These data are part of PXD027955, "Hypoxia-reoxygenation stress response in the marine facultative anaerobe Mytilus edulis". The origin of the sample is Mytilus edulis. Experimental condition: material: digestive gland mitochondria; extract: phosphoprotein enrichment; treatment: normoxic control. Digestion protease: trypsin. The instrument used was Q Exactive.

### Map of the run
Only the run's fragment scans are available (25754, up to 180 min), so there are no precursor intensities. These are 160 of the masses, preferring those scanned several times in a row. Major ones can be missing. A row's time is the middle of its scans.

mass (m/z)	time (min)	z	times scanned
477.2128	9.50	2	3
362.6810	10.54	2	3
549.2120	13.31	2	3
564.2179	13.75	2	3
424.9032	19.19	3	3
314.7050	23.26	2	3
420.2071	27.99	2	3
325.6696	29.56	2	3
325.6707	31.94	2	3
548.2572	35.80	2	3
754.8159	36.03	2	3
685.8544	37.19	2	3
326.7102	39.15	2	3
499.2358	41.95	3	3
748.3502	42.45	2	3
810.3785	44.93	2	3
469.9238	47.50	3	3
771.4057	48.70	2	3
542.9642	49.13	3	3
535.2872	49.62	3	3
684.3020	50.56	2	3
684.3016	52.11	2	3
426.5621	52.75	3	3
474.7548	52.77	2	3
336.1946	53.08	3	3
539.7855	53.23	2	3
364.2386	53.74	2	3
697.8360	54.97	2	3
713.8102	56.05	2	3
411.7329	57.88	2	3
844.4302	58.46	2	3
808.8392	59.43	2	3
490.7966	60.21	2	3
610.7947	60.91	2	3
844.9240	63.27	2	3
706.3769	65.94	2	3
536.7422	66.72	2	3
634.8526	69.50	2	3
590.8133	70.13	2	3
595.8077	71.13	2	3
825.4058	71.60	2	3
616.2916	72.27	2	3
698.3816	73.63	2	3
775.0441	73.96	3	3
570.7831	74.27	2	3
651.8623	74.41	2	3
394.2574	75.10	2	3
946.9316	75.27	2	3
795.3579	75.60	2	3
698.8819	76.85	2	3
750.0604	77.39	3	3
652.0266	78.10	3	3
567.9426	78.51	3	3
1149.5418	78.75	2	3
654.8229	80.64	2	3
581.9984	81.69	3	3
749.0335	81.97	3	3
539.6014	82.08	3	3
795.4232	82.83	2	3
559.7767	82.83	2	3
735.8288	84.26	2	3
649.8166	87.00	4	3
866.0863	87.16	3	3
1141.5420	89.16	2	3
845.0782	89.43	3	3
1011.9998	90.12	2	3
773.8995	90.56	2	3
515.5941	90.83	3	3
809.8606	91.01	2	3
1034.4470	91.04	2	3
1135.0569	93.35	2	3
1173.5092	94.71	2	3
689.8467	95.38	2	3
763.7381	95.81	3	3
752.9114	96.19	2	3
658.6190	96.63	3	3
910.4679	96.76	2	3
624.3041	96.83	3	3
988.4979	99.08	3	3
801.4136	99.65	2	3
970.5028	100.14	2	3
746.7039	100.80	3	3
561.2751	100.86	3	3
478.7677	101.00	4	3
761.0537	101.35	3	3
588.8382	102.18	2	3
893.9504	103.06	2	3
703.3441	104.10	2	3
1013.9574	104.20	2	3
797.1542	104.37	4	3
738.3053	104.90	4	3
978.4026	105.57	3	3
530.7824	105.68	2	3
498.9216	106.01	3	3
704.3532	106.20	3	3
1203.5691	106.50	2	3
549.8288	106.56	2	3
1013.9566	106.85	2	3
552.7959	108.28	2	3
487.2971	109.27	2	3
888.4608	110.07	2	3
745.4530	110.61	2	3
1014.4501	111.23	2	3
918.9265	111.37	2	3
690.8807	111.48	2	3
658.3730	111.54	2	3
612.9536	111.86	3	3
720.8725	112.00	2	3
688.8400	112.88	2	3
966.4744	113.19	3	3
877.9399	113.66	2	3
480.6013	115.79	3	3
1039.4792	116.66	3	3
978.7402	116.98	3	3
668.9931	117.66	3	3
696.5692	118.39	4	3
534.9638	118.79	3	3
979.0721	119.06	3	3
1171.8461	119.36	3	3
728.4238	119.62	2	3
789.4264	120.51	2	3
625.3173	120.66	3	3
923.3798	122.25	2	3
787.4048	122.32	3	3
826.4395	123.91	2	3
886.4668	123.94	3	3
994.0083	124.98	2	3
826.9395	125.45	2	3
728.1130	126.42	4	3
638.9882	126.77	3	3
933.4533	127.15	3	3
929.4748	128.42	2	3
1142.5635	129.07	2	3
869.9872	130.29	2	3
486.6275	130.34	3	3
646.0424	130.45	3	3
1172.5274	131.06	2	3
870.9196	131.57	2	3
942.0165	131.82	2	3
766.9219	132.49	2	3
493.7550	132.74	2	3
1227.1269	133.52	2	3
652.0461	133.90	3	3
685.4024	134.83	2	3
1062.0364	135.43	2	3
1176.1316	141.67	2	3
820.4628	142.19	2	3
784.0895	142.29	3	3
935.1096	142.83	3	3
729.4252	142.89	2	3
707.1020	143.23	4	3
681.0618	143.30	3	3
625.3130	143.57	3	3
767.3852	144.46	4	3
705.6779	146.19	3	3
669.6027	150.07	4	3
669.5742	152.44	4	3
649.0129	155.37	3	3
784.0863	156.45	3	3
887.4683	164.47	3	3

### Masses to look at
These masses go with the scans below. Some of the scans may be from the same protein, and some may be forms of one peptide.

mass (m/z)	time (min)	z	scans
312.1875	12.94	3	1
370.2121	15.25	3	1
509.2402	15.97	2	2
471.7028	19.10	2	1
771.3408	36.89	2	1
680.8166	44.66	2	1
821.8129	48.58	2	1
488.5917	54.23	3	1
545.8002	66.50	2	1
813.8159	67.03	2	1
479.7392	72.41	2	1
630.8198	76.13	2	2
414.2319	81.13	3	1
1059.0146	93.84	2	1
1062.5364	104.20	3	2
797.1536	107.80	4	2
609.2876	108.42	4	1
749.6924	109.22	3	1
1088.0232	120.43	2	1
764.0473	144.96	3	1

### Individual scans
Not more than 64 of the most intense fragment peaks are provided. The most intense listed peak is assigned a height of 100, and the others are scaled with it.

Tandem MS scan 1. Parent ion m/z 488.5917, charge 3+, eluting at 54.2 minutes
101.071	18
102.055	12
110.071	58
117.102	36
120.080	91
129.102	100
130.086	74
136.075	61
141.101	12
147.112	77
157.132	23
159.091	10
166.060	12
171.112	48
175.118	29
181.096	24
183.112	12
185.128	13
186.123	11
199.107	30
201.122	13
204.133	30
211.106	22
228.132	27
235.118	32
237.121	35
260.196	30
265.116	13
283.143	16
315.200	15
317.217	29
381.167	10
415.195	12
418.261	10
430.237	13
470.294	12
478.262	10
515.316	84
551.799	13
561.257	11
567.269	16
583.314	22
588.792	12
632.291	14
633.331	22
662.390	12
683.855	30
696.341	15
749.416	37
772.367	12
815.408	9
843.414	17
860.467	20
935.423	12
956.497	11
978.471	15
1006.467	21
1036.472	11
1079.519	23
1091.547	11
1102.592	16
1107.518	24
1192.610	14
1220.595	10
Suggested sequence: PTYFQRPENALK - very high
Annotated peaks:
mz,ion
129.102,y1-H2O
120.080,imm. F
147.112,y1
130.086,y1-NH3
136.075,imm. Y
171.112,a2
683.855,y11++
199.107,b2
260.196,y2
181.096,b2-H2O
633.331,y10++
101.071,imm. Q
1102.592,y9
567.269,b9++
551.799,y9++
102.055,imm. E
478.262,y8++

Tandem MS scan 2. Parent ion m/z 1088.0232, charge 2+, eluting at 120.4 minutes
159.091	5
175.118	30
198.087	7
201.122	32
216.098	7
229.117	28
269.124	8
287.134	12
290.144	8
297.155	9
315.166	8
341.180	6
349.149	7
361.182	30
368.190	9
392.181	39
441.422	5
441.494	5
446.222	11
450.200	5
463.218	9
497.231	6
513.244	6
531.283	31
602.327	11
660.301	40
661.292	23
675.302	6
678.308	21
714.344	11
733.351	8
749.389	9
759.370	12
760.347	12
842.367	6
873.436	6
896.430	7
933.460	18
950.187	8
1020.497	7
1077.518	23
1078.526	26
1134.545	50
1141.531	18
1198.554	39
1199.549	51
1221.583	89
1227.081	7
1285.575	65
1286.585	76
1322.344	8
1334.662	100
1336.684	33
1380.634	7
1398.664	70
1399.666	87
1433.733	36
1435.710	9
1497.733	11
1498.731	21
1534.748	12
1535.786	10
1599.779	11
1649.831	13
Suggested sequence: DLYANTVLSGGSTM[Oxidation]FAGIADR - very high
Annotated peaks:
mz,ion
1334.662,y14-CH4SO
1221.583,y13-CH4SO
1399.666,y14 isotope
1286.585,y13 isotope
1398.664,y14
1285.575,y13
1199.549,y12 isotope
1134.545,y12-CH4SO
660.301,b6-H2O
1198.554,y12
392.181,b3
1433.733,y15-CH4SO
201.122,a2
531.283,y5
175.118,y1
361.182,y3
229.117,b2
678.308,b6
1141.531,y11
287.134,internal ANT
760.347,b7-NH3
759.370,b7-H2O
1497.733,y15
602.327,y6
463.218,b4
297.155,internal NTV-H2O
749.389,y7
315.166,internal NTV
290.144,y2
269.124,internal ANT-H2O
896.430,y8
349.149,internal YAN
1380.634,y14-H2O
873.436,b8-NH3
450.200,internal YANT

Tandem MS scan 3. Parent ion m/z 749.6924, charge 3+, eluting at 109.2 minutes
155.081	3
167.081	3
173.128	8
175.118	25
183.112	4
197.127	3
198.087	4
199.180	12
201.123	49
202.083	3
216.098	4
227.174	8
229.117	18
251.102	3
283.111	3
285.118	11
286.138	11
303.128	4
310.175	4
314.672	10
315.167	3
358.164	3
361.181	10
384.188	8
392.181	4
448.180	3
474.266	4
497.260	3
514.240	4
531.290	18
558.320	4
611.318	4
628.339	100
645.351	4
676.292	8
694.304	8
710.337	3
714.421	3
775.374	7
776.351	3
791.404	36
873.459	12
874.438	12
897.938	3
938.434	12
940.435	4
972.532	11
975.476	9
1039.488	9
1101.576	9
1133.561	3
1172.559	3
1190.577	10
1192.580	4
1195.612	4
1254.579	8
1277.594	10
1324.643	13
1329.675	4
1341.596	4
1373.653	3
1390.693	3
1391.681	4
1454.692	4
Suggested sequence: DLYSNTVLSGGTTM[Oxidation]YPGIADR - very high
Annotated peaks:
mz,ion
628.339,y6
201.123,a2
791.404,y7
175.118,y1
229.117,b2
531.290,y5
938.434,y8
874.438,y8-CH4SO
285.118,internal SNT-H2O
314.672,y6++
361.181,y3
1190.577,b12-H2O
1039.488,y9
975.476,b9-H2O
694.304,b6
676.292,b6-H2O
1254.579,y12
1341.596,y13
303.128,internal SNT
392.181,b3
1454.692,y14
198.087,internal NT-H2O
611.318,y6-NH3
216.098,internal NT
474.266,y4
776.351,b7-NH3
1133.561,y11-CH4SO
1390.693,y14-CH4SO
155.081,internal PG
251.102,internal YS
202.083,internal SN
315.167,internal NTV

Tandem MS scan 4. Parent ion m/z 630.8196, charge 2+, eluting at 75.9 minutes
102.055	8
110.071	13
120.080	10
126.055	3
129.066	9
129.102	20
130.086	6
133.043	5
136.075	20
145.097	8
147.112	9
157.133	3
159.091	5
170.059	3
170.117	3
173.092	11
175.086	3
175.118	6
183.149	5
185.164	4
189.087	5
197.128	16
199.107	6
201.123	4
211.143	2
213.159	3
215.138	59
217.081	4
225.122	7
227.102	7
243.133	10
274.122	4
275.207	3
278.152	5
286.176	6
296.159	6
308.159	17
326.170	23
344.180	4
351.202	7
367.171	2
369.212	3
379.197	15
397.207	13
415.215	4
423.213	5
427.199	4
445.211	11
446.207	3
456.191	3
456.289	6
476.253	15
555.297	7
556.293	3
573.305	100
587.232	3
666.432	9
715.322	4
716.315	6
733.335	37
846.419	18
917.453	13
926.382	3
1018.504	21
Suggested sequence: EITALC[Carbamidomethyl]PPTMK - very high
Annotated peaks:
mz,ion
573.305,y5
215.138,a2
733.335,y6
326.170,b3-H2O
1018.504,y9
129.102,y1-H2O
846.419,y7
476.253,y4
379.197,y3
397.207,b4-H2O
917.453,y8
173.092,internal TA
243.133,b2
147.112,y1
102.055,a1
145.097,internal TA-CO
555.297,y5-H2O
225.122,b2-H2O
296.159,internal PPT
716.315,y6-NH3
199.107,internal PT
130.086,y1-NH3
286.176,internal ITA
133.043,imm. C(cam)
278.152,y2
427.199,internal PPTM
274.122,internal LC[Carbamidomethyl]
344.180,b3
415.215,b4
715.322,y6-H2O
456.191,internal C[Carbamidomethyl]PPT
446.207,internal TALC[Carbamidomethyl]
367.171,y6++

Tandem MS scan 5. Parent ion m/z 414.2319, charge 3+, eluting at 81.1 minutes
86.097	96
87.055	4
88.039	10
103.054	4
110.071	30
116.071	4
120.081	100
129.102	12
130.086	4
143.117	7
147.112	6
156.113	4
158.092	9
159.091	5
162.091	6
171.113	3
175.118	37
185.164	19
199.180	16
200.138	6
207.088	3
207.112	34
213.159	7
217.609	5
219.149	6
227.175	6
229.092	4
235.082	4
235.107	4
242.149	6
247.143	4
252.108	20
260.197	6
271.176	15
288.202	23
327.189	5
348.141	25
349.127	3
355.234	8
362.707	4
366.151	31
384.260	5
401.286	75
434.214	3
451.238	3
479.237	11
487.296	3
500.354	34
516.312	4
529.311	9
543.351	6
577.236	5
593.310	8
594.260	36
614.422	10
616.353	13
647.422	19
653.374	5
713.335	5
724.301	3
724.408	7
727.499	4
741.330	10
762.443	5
Suggested sequence: HNNLDFVIIR - very high
Annotated peaks:
mz,ion
120.081,imm. F
86.097,imm. L/I
401.286,y3
175.118,y1
594.260,b5
500.354,y4
366.151,b3
110.071,imm. H
348.141,b3-H2O
288.202,y2
252.108,b2
185.164,internal VI-CO
647.422,y5
199.180,internal II-CO
271.176,y2-NH3
479.237,b4
741.330,b6
88.039,imm. D
158.092,y1-NH3
213.159,internal VI
227.175,internal II
219.149,internal FV-CO
713.335,a6
384.260,y3-NH3
762.443,y6
577.236,b5-NH3
235.082,b2-NH3
87.055,imm. N
247.143,internal FV
229.092,internal NN
724.301,b6-NH3
349.127,b3-NH3
451.238,a4

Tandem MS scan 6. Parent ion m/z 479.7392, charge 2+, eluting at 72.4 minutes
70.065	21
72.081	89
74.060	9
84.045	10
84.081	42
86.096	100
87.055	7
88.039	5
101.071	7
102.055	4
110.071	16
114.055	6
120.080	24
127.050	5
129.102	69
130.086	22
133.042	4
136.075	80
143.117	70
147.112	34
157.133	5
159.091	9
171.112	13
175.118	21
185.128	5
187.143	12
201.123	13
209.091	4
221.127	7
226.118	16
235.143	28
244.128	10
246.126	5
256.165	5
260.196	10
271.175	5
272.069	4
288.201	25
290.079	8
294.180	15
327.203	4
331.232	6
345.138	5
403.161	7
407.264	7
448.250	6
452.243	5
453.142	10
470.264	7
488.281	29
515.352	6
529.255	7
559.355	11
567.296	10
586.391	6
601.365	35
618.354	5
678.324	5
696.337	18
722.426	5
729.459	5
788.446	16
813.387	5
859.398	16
Suggested sequence: VYEC[Carbamidomethyl]LFK - very high
Annotated peaks:
mz,ion
86.096,imm. L/I
72.081,imm. V
136.075,imm. Y
129.102,y1-H2O
84.081,imm. K-NH3
147.112,y1
235.143,a2
120.080,imm. F
130.086,y1-NH3
696.337,y5
859.398,y6
294.180,y2
453.142,internal YEC[Carbamidomethyl]
567.296,y4
84.045,imm. E-H2O
290.079,internal EC[Carbamidomethyl]
407.264,y3
403.161,internal EC[Carbamidomethyl]L
678.324,y5-H2O
133.042,imm. C(cam)
102.055,imm. E
272.069,internal EC[Carbamidomethyl]-H2O

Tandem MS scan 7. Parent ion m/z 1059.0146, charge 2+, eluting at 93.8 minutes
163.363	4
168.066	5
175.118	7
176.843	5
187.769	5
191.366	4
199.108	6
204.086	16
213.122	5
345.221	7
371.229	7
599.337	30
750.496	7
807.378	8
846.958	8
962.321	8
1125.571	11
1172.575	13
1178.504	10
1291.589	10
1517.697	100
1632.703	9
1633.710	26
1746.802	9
Suggested sequence: KIELDPEIEENC[Carbamidomethyl]VSDLGR via the M+1 peak - high
Annotated peaks:
mz,ion
1517.697,y13
599.337,b5
1633.710,y14 isotope
1178.504,y10
1291.589,y11
1632.703,y14
345.221,y3
371.229,b3
175.118,y1

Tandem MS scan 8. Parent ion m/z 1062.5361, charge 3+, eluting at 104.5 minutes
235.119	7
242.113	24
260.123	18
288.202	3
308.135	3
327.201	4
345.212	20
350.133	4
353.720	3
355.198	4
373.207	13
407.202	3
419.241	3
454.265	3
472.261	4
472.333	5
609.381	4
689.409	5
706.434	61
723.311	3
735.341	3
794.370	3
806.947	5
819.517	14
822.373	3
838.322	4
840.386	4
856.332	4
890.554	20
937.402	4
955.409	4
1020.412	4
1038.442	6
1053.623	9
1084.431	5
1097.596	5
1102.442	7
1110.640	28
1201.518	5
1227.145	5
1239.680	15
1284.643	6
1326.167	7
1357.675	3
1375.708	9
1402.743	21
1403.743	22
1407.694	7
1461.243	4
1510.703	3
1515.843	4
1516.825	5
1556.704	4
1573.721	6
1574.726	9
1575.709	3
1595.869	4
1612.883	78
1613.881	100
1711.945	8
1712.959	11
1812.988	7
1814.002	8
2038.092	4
Suggested sequence: TTGIVM[Oxidation]DSGDGVSHTVPIYEGYALPHAILR - moderate
Annotated peaks:
mz,ion
1613.881,y14 isotope
1612.883,y14
706.434,y6
1110.640,y10
242.113,b3-H2O
1403.743,y12 isotope
1402.743,y12
345.212,a4
890.554,y8
260.123,b3
1239.680,y11
819.517,y7
373.207,b4
1712.959,y15 isotope
1053.623,y9
1574.726,b16 isotope
1814.002,y16 isotope
1711.945,y15
1812.988,y16
235.119,internal PH
1573.721,b16
806.947,y14++
689.409,y6-NH3
609.381,y5
350.133,internal YEG
355.198,b4-H2O
419.241,internal ALPH
353.720,y6++
454.265,b5-H2O
288.202,y2

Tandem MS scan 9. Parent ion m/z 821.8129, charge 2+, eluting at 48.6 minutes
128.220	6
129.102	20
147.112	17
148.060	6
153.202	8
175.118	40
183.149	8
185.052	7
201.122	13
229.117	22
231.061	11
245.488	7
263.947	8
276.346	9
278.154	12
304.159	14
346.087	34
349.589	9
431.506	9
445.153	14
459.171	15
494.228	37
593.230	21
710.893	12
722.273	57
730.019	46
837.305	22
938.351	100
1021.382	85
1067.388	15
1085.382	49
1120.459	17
Suggested sequence: IDDDVM[Oxidation]TDEC[Carbamidomethyl]EER - very high
Annotated peaks:
mz,ion
938.351,y7
1021.382,y8-CH4SO
722.273,y5
1085.382,y8
175.118,y1
346.087,internal DDD
837.305,y6
229.117,b2
593.230,y4
459.171,b4
304.159,y2
445.153,internal DDDV
201.122,a2
231.061,internal DD

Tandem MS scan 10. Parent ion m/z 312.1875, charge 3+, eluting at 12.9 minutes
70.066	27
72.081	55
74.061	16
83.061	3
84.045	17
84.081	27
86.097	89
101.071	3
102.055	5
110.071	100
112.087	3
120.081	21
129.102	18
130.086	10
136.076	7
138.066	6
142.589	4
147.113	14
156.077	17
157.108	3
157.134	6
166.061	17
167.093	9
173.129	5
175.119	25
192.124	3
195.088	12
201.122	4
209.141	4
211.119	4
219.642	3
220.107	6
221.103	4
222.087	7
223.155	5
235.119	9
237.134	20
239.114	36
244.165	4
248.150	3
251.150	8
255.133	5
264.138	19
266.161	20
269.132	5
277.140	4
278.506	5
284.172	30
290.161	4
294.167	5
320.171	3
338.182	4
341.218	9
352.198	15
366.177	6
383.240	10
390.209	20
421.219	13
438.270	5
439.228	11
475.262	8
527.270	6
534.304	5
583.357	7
Suggested sequence: THLSLVHK - very high
Annotated peaks:
mz,ion
110.071,imm. H
86.097,imm. L/I
72.081,imm. V
239.114,b2
284.172,y2
84.081,imm. K-NH3
266.161,y2-H2O
237.134,internal VH
129.102,y1-H2O
74.061,y1++
352.198,b3
147.113,y1
421.219,b4-H2O
439.228,b4
130.086,y1-NH3
383.240,y3
251.150,internal HL
583.357,y5
223.155,internal HL-CO
534.304,b5-H2O
278.506,y7+++
173.129,internal LS-CO
338.182,internal HLS
221.103,b2-H2O
211.119,a2
142.589,y2++
201.122,internal LS
209.141,internal VH-CO
192.124,y3++
320.171,internal HLS-H2O

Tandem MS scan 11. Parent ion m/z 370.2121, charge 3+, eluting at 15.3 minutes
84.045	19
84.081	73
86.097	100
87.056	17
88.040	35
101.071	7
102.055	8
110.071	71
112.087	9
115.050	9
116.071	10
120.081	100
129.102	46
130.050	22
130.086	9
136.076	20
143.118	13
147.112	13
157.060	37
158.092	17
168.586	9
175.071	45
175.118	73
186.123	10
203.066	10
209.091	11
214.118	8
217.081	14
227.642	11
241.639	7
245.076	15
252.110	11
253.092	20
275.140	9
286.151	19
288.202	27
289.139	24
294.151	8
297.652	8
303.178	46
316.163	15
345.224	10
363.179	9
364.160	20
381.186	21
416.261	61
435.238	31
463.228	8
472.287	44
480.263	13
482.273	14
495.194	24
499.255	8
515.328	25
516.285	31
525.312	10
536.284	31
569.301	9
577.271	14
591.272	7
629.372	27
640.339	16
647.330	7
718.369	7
Suggested sequence: KDHVNVLQR - very high
Annotated peaks:
mz,ion
86.097,imm. L/I
175.118,y1
84.081,imm. K-NH3
110.071,imm. H
416.261,y3
303.178,y2
88.040,imm. D
629.372,y5
515.328,y4
289.139,b5-NH3++
381.186,b3
364.160,b3-NH3
286.151,y2-NH3
84.045,imm. Q-NH3
87.056,imm. N
158.092,y1-NH3
577.271,b5-NH3
363.179,b3-H2O
112.087,imm. R-NH3
463.228,b4-NH3
297.652,b5++
101.071,imm. Q

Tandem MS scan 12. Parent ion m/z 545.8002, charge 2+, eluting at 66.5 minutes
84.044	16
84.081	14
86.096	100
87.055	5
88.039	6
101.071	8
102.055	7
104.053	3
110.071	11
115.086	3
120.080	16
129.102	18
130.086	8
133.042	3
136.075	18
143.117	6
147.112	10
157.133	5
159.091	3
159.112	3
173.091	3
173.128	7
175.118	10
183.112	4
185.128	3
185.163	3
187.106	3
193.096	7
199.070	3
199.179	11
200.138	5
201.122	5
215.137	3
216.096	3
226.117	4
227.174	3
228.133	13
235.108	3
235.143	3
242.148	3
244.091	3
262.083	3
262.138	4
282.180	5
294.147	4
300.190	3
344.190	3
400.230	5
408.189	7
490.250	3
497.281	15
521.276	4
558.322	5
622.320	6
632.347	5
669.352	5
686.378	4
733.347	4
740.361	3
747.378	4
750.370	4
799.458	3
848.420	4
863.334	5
Suggested sequence: GGILQTLNM[Oxidation]K - very high
Annotated peaks:
mz,ion
86.096,imm. L/I
129.102,y1-H2O
84.044,imm. Q-NH3
84.081,imm. K-NH3
228.133,b3
147.112,y1
101.071,imm. Q
130.086,y1-NH3
408.189,y3
622.320,y5
558.322,y5-CH4SO
200.138,a3
87.055,a2
521.276,y4
733.347,y6-NH3
686.378,y6-CH4SO
294.147,y2
799.458,y7-CH4SO
344.190,y3-CH4SO
104.053,imm. M

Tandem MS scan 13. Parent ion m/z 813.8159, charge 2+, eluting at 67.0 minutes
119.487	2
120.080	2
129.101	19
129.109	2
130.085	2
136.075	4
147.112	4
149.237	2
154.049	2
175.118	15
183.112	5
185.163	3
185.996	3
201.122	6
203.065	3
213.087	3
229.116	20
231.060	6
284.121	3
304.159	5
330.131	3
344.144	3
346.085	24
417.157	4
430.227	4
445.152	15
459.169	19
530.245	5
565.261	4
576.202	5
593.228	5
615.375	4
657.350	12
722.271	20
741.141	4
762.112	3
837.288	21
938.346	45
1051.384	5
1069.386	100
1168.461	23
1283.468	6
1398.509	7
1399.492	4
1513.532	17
Relative to scan 9, this peptide measures about 15.99 Da lighter. The peaks in common include scan 9's b2, b4, y1, y2, y4, y5, y6 and y7. Moved by the same mass: scan 9's y8 to 1069.386.
Suggested sequence: IDDDVMTDEC[Carbamidomethyl]EER - very high
Annotated peaks:
mz,ion
1069.386,y8
938.346,y7
346.085,internal DDD
1168.461,y9
837.288,y6
722.271,y5
229.116,b2
459.169,b4
1513.532,y12
175.118,y1
445.152,internal DDDV
1398.509,y11
231.060,internal DD
201.122,a2
1283.468,y10
304.159,y2
593.228,y4
576.202,y4-NH3
1051.384,y8-H2O
203.065,internal DD-CO
344.144,b3

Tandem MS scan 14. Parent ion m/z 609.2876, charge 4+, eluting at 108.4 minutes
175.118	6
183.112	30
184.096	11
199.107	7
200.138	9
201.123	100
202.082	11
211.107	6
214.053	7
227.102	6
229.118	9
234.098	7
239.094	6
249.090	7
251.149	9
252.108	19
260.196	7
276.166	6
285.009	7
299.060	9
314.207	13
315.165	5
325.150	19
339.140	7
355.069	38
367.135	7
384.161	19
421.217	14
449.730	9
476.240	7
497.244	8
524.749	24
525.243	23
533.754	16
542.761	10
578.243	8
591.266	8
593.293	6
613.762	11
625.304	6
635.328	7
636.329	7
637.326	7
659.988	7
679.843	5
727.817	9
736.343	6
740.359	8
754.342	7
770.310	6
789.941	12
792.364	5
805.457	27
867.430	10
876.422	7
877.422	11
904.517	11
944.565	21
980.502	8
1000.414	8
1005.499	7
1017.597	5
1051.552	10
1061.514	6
Suggested sequence: DLGGHSTTNDFTHAIIEQLHNN - high
Annotated peaks:
mz,ion
201.123,a2
384.161,y3
252.108,internal GGH
325.150,b4-H2O
1051.552,y9
867.430,y7
229.118,b2
727.817,b14++
497.244,y4
754.342,y6
367.135,y3-NH3
636.329,y11-H2O++
339.140,internal GGHS
736.343,y6-H2O
211.107,b2-H2O
625.304,y5

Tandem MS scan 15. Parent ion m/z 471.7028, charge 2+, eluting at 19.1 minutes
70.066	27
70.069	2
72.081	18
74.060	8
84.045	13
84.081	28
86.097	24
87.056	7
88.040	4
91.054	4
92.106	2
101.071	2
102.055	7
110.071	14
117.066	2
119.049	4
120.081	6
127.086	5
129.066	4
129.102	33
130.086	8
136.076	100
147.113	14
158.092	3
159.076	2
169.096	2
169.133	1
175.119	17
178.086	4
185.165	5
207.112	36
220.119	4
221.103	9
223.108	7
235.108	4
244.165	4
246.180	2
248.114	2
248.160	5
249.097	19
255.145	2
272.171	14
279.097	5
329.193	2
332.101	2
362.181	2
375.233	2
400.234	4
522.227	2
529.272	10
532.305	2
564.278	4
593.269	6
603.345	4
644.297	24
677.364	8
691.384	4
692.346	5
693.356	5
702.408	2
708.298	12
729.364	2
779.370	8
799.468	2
Suggested sequence: AYDAEM[Oxidation]AR - very high
Annotated peaks:
mz,ion
136.076,imm. Y
207.112,a2
644.297,y6-CH4SO
175.119,y1
84.045,imm. E-H2O
708.298,y6
529.272,y5-CH4SO
102.055,imm. E
593.269,y5
235.108,b2
88.040,imm. D
158.092,y1-NH3
329.193,y3-CH4SO

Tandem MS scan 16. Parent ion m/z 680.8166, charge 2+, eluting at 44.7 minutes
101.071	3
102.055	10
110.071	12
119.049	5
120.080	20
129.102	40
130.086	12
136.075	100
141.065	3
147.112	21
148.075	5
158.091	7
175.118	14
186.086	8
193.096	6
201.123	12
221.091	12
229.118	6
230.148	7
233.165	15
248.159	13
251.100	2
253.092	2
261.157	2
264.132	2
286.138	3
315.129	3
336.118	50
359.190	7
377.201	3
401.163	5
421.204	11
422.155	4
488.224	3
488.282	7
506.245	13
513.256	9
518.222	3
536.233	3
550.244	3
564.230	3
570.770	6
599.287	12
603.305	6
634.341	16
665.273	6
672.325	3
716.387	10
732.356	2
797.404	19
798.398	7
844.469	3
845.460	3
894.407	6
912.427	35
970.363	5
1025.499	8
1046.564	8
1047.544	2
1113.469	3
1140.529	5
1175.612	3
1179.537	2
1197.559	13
Suggested sequence: YGDIDYKEETK - very high
Annotated peaks:
mz,ion
136.075,imm. Y
336.118,b3
129.102,y1-H2O
912.427,y7
147.112,y1
797.404,y6
634.341,y5
1197.559,y10
248.159,y2
506.245,y4
130.086,y1-NH3
599.287,y10++
221.091,b2
201.123,internal DI-CO
421.204,internal YKE
102.055,imm. E
513.256,y8++
1025.499,y8
359.190,y3-H2O
230.148,y2-H2O
193.096,a2
229.118,internal DI
570.770,y9++
894.407,y7-H2O
401.163,internal GDID
1140.529,y9
564.230,b5
286.138,internal GDI
377.201,y3
536.233,a5
1113.469,b9
1179.537,y10-H2O

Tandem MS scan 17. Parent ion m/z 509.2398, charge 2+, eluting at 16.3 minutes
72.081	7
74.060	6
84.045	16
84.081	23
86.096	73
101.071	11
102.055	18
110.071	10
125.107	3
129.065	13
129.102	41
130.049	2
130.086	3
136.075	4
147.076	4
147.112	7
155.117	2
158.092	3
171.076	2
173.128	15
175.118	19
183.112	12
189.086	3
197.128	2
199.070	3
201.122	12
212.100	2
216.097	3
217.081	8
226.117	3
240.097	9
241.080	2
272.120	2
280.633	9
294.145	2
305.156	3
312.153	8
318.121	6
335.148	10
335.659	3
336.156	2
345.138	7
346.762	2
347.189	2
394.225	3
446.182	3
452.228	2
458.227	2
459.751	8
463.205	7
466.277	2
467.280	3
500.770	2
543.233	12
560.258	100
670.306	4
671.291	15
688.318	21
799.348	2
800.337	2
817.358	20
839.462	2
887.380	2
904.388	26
Suggested sequence: LSEQPQC[Carbamidomethyl]R - very high
Annotated peaks:
mz,ion
560.258,y4
86.096,imm. L/I
904.388,y7
688.318,y5
817.358,y6
175.118,y1
102.055,imm. E
84.045,imm. E-H2O
671.291,y5-NH3
173.128,a2
543.233,y4-NH3
201.122,b2
183.112,b2-H2O
101.071,imm. Q
335.148,y2
280.633,y4++
217.081,internal SE
312.153,b3-H2O
345.138,internal SEQ
463.205,y3
318.121,y2-NH3
158.092,y1-NH3
226.117,internal QP
199.070,internal SE-H2O
189.086,internal SE-CO
446.182,y3-NH3
800.337,y6-NH3
272.120,y4-NH3++
799.348,y6-H2O
458.227,b4

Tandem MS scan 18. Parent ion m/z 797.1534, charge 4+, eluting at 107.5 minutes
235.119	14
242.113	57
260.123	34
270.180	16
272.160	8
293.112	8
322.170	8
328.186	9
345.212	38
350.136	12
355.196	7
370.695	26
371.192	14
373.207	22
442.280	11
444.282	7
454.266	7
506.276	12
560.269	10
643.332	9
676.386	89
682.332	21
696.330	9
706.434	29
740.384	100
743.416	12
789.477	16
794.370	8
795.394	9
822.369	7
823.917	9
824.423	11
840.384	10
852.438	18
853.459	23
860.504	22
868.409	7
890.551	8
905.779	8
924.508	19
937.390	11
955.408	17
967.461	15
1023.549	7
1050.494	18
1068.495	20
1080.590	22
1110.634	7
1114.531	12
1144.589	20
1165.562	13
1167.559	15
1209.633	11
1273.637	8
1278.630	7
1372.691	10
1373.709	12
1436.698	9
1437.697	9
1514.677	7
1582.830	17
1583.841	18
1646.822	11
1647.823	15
Suggested sequence: TTGIVLDSGDGVSHTVPIYEGYALPHAIM[Oxidation]R - high
Annotated peaks:
mz,ion
740.384,y6
676.386,y6-CH4SO
242.113,b3-H2O
345.212,a4
260.123,b3
370.695,y6++
853.459,y7
373.207,b4
1080.590,y10-CH4SO
860.504,y8-CH4SO
1144.589,y10
924.508,y8
1583.841,y14-CH4SO isotope
1582.830,y14-CH4SO
270.180,internal GIV
1647.823,y14 isotope
506.276,y4
350.136,internal YEG
824.423,y14++ isotope
1209.633,y11-CH4SO
1646.822,y14
560.269,internal PIYEG
1372.691,y12-CH4SO
1437.697,y12 isotope
643.332,y5
823.917,y14++
328.186,internal VLD
1436.698,y12
272.160,internal TGI
1273.637,y11
322.170,y5++
355.196,b4-H2O
454.266,b5-H2O

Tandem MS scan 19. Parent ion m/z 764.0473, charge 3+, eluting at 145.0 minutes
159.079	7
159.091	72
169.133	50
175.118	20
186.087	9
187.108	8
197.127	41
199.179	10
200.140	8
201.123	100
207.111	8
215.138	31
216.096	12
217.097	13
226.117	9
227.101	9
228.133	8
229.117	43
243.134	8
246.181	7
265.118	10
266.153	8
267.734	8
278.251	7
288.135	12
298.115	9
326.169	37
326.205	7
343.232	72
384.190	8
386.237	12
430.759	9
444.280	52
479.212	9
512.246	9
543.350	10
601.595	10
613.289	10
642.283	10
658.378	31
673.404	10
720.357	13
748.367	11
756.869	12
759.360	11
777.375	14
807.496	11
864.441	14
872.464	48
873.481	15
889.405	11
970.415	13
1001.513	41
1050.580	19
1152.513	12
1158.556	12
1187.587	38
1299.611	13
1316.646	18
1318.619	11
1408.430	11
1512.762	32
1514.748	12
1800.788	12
Suggested sequence: no reliable match

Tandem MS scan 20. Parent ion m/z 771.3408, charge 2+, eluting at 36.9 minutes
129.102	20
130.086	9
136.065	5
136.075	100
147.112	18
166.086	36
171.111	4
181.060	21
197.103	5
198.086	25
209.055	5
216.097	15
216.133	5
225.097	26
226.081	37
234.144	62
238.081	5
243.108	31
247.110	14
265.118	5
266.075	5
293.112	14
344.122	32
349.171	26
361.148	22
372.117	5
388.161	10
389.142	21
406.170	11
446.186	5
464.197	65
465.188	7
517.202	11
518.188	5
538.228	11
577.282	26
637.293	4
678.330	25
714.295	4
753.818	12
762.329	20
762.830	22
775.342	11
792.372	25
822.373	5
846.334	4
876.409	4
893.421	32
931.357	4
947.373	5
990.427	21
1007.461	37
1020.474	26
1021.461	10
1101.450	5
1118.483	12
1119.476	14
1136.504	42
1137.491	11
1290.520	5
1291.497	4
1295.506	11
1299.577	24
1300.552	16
Suggested sequence: QNYENTNTIDDSK - very high
Annotated peaks:
mz,ion
136.075,imm. Y
464.197,y4
234.144,y2
1136.504,y10
226.081,b2-NH3
1007.461,y9
893.421,y8
243.108,b2
577.282,y5
349.171,y3
225.097,b2-H2O
792.372,y7
678.330,y6
198.086,internal NT-H2O
1299.577,y11
762.830,precursor-NH3++
389.142,b3-NH3
990.427,y9-NH3
762.329,precursor-H2O++
129.102,y1-H2O
147.112,y1
216.097,internal NT
1119.476,y10-NH3
293.112,internal YE
1118.483,y10-H2O
775.342,y7-NH3
517.202,b4-H2O
406.170,b3
388.161,b3-H2O
130.086,y1-NH3
216.133,y2-H2O
1290.520,b11-H2O
265.118,internal YE-CO
518.188,b4-NH3
446.186,y4-H2O
1291.497,b11-NH3
846.334,b7-H2O

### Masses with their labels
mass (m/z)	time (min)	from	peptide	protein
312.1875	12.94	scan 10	THLSLVHK	Eukaryotic translation initiation factor 3 subunit A (A0A8S3QB53)
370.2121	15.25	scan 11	KDHVNVLQR	Eukaryotic translation initiation factor 3 subunit A (A0A8S3QB53)
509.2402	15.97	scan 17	LSEQPQC[Carbamidomethyl]R	GLG1 (A0A8S3VGQ8)
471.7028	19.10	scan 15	AYDAEM[Oxidation]AR	Eukaryotic translation initiation factor 3 subunit A (A0A8S3QB53)
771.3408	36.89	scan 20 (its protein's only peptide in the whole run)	QNYENTNTIDDSK	PCSK5 (A0A8S3SZZ6) (rests on one peptide)
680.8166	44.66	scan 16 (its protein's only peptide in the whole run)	YGDIDYKEETK	Neurotransmitter-gated ion-channel ligand-binding domain-containing protein (A0A8S3RPW3) (rests on one peptide)
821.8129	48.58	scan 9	IDDDVM[Oxidation]TDEC[Carbamidomethyl]EER	GLG1 (A0A8S3VGQ8)
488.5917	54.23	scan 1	PTYFQRPENALK	Eukaryotic translation initiation factor 3 subunit A (A0A8S3QB53)
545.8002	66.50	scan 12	GGILQTLNM[Oxidation]K	Isocitrate dehydrogenase [NAD] subunit, mitochondrial (A0A8S3Q4Y3)
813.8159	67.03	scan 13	IDDDVMTDEC[Carbamidomethyl]EER	GLG1 (A0A8S3VGQ8)
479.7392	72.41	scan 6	VYEC[Carbamidomethyl]LFK	GLG1 (A0A8S3VGQ8)
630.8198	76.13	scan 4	EITALC[Carbamidomethyl]PPTMK	a variant or close relative of Actin (A0A8S3TTU5)
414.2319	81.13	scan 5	HNNLDFVIIR	Isocitrate dehydrogenase [NAD] subunit, mitochondrial (A0A8S3Q4Y3)
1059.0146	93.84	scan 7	KIELDPEIEENC[Carbamidomethyl]VSDLGR via the M+1 peak	GLG1 (A0A8S3VGQ8)
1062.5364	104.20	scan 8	TTGIVM[Oxidation]DSGDGVSHTVPIYEGYALPHAILR (uncertain)	a variant or close relative of Actin (A0A8S3TTU5), if the peptide is right
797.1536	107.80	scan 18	TTGIVLDSGDGVSHTVPIYEGYALPHAIM[Oxidation]R	Actin (A0A8S3TTU5)
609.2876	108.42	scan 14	DLGGHSTTNDFTHAIIEQLHNN	Isocitrate dehydrogenase [NAD] subunit, mitochondrial (A0A8S3Q4Y3)
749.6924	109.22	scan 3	DLYSNTVLSGGTTM[Oxidation]YPGIADR	a variant or close relative of Actin (A0A8S3TTU5)
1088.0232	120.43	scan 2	DLYANTVLSGGSTM[Oxidation]FAGIADR	a variant or close relative of Actin (A0A8S3TTU5)
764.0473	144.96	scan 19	unknown	-

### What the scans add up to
- Scans 1, 10, 11 and 15: 4 peptides of Eukaryotic translation initiation factor 3 subunit A (MEDL_7714, A0A8S3QB53). These scans cover residues 2-13, 203-210, 559-567 and 600-607 of its 1227 residues.
- Scans 2, 3, 4 and 18: 4 peptides of Actin (MEDL_45787, A0A8S3TTU5) or of its close relatives. Scan 8 may belong here too.
- Scans 5, 12 and 14: 3 peptides of Isocitrate dehydrogenase [NAD] subunit, mitochondrial (MEDL_6289, A0A8S3Q4Y3). These scans cover residues 124-133, 157-166 and 364-385 of its 385 residues.
- Scans 6, 7, 9, 13 and 17: 4 peptides of GLG1 (MEDL_68491, A0A8S3VGQ8). These scans cover residues 228-235, 442-448, 655-667 and 750-767 of its 1026 residues.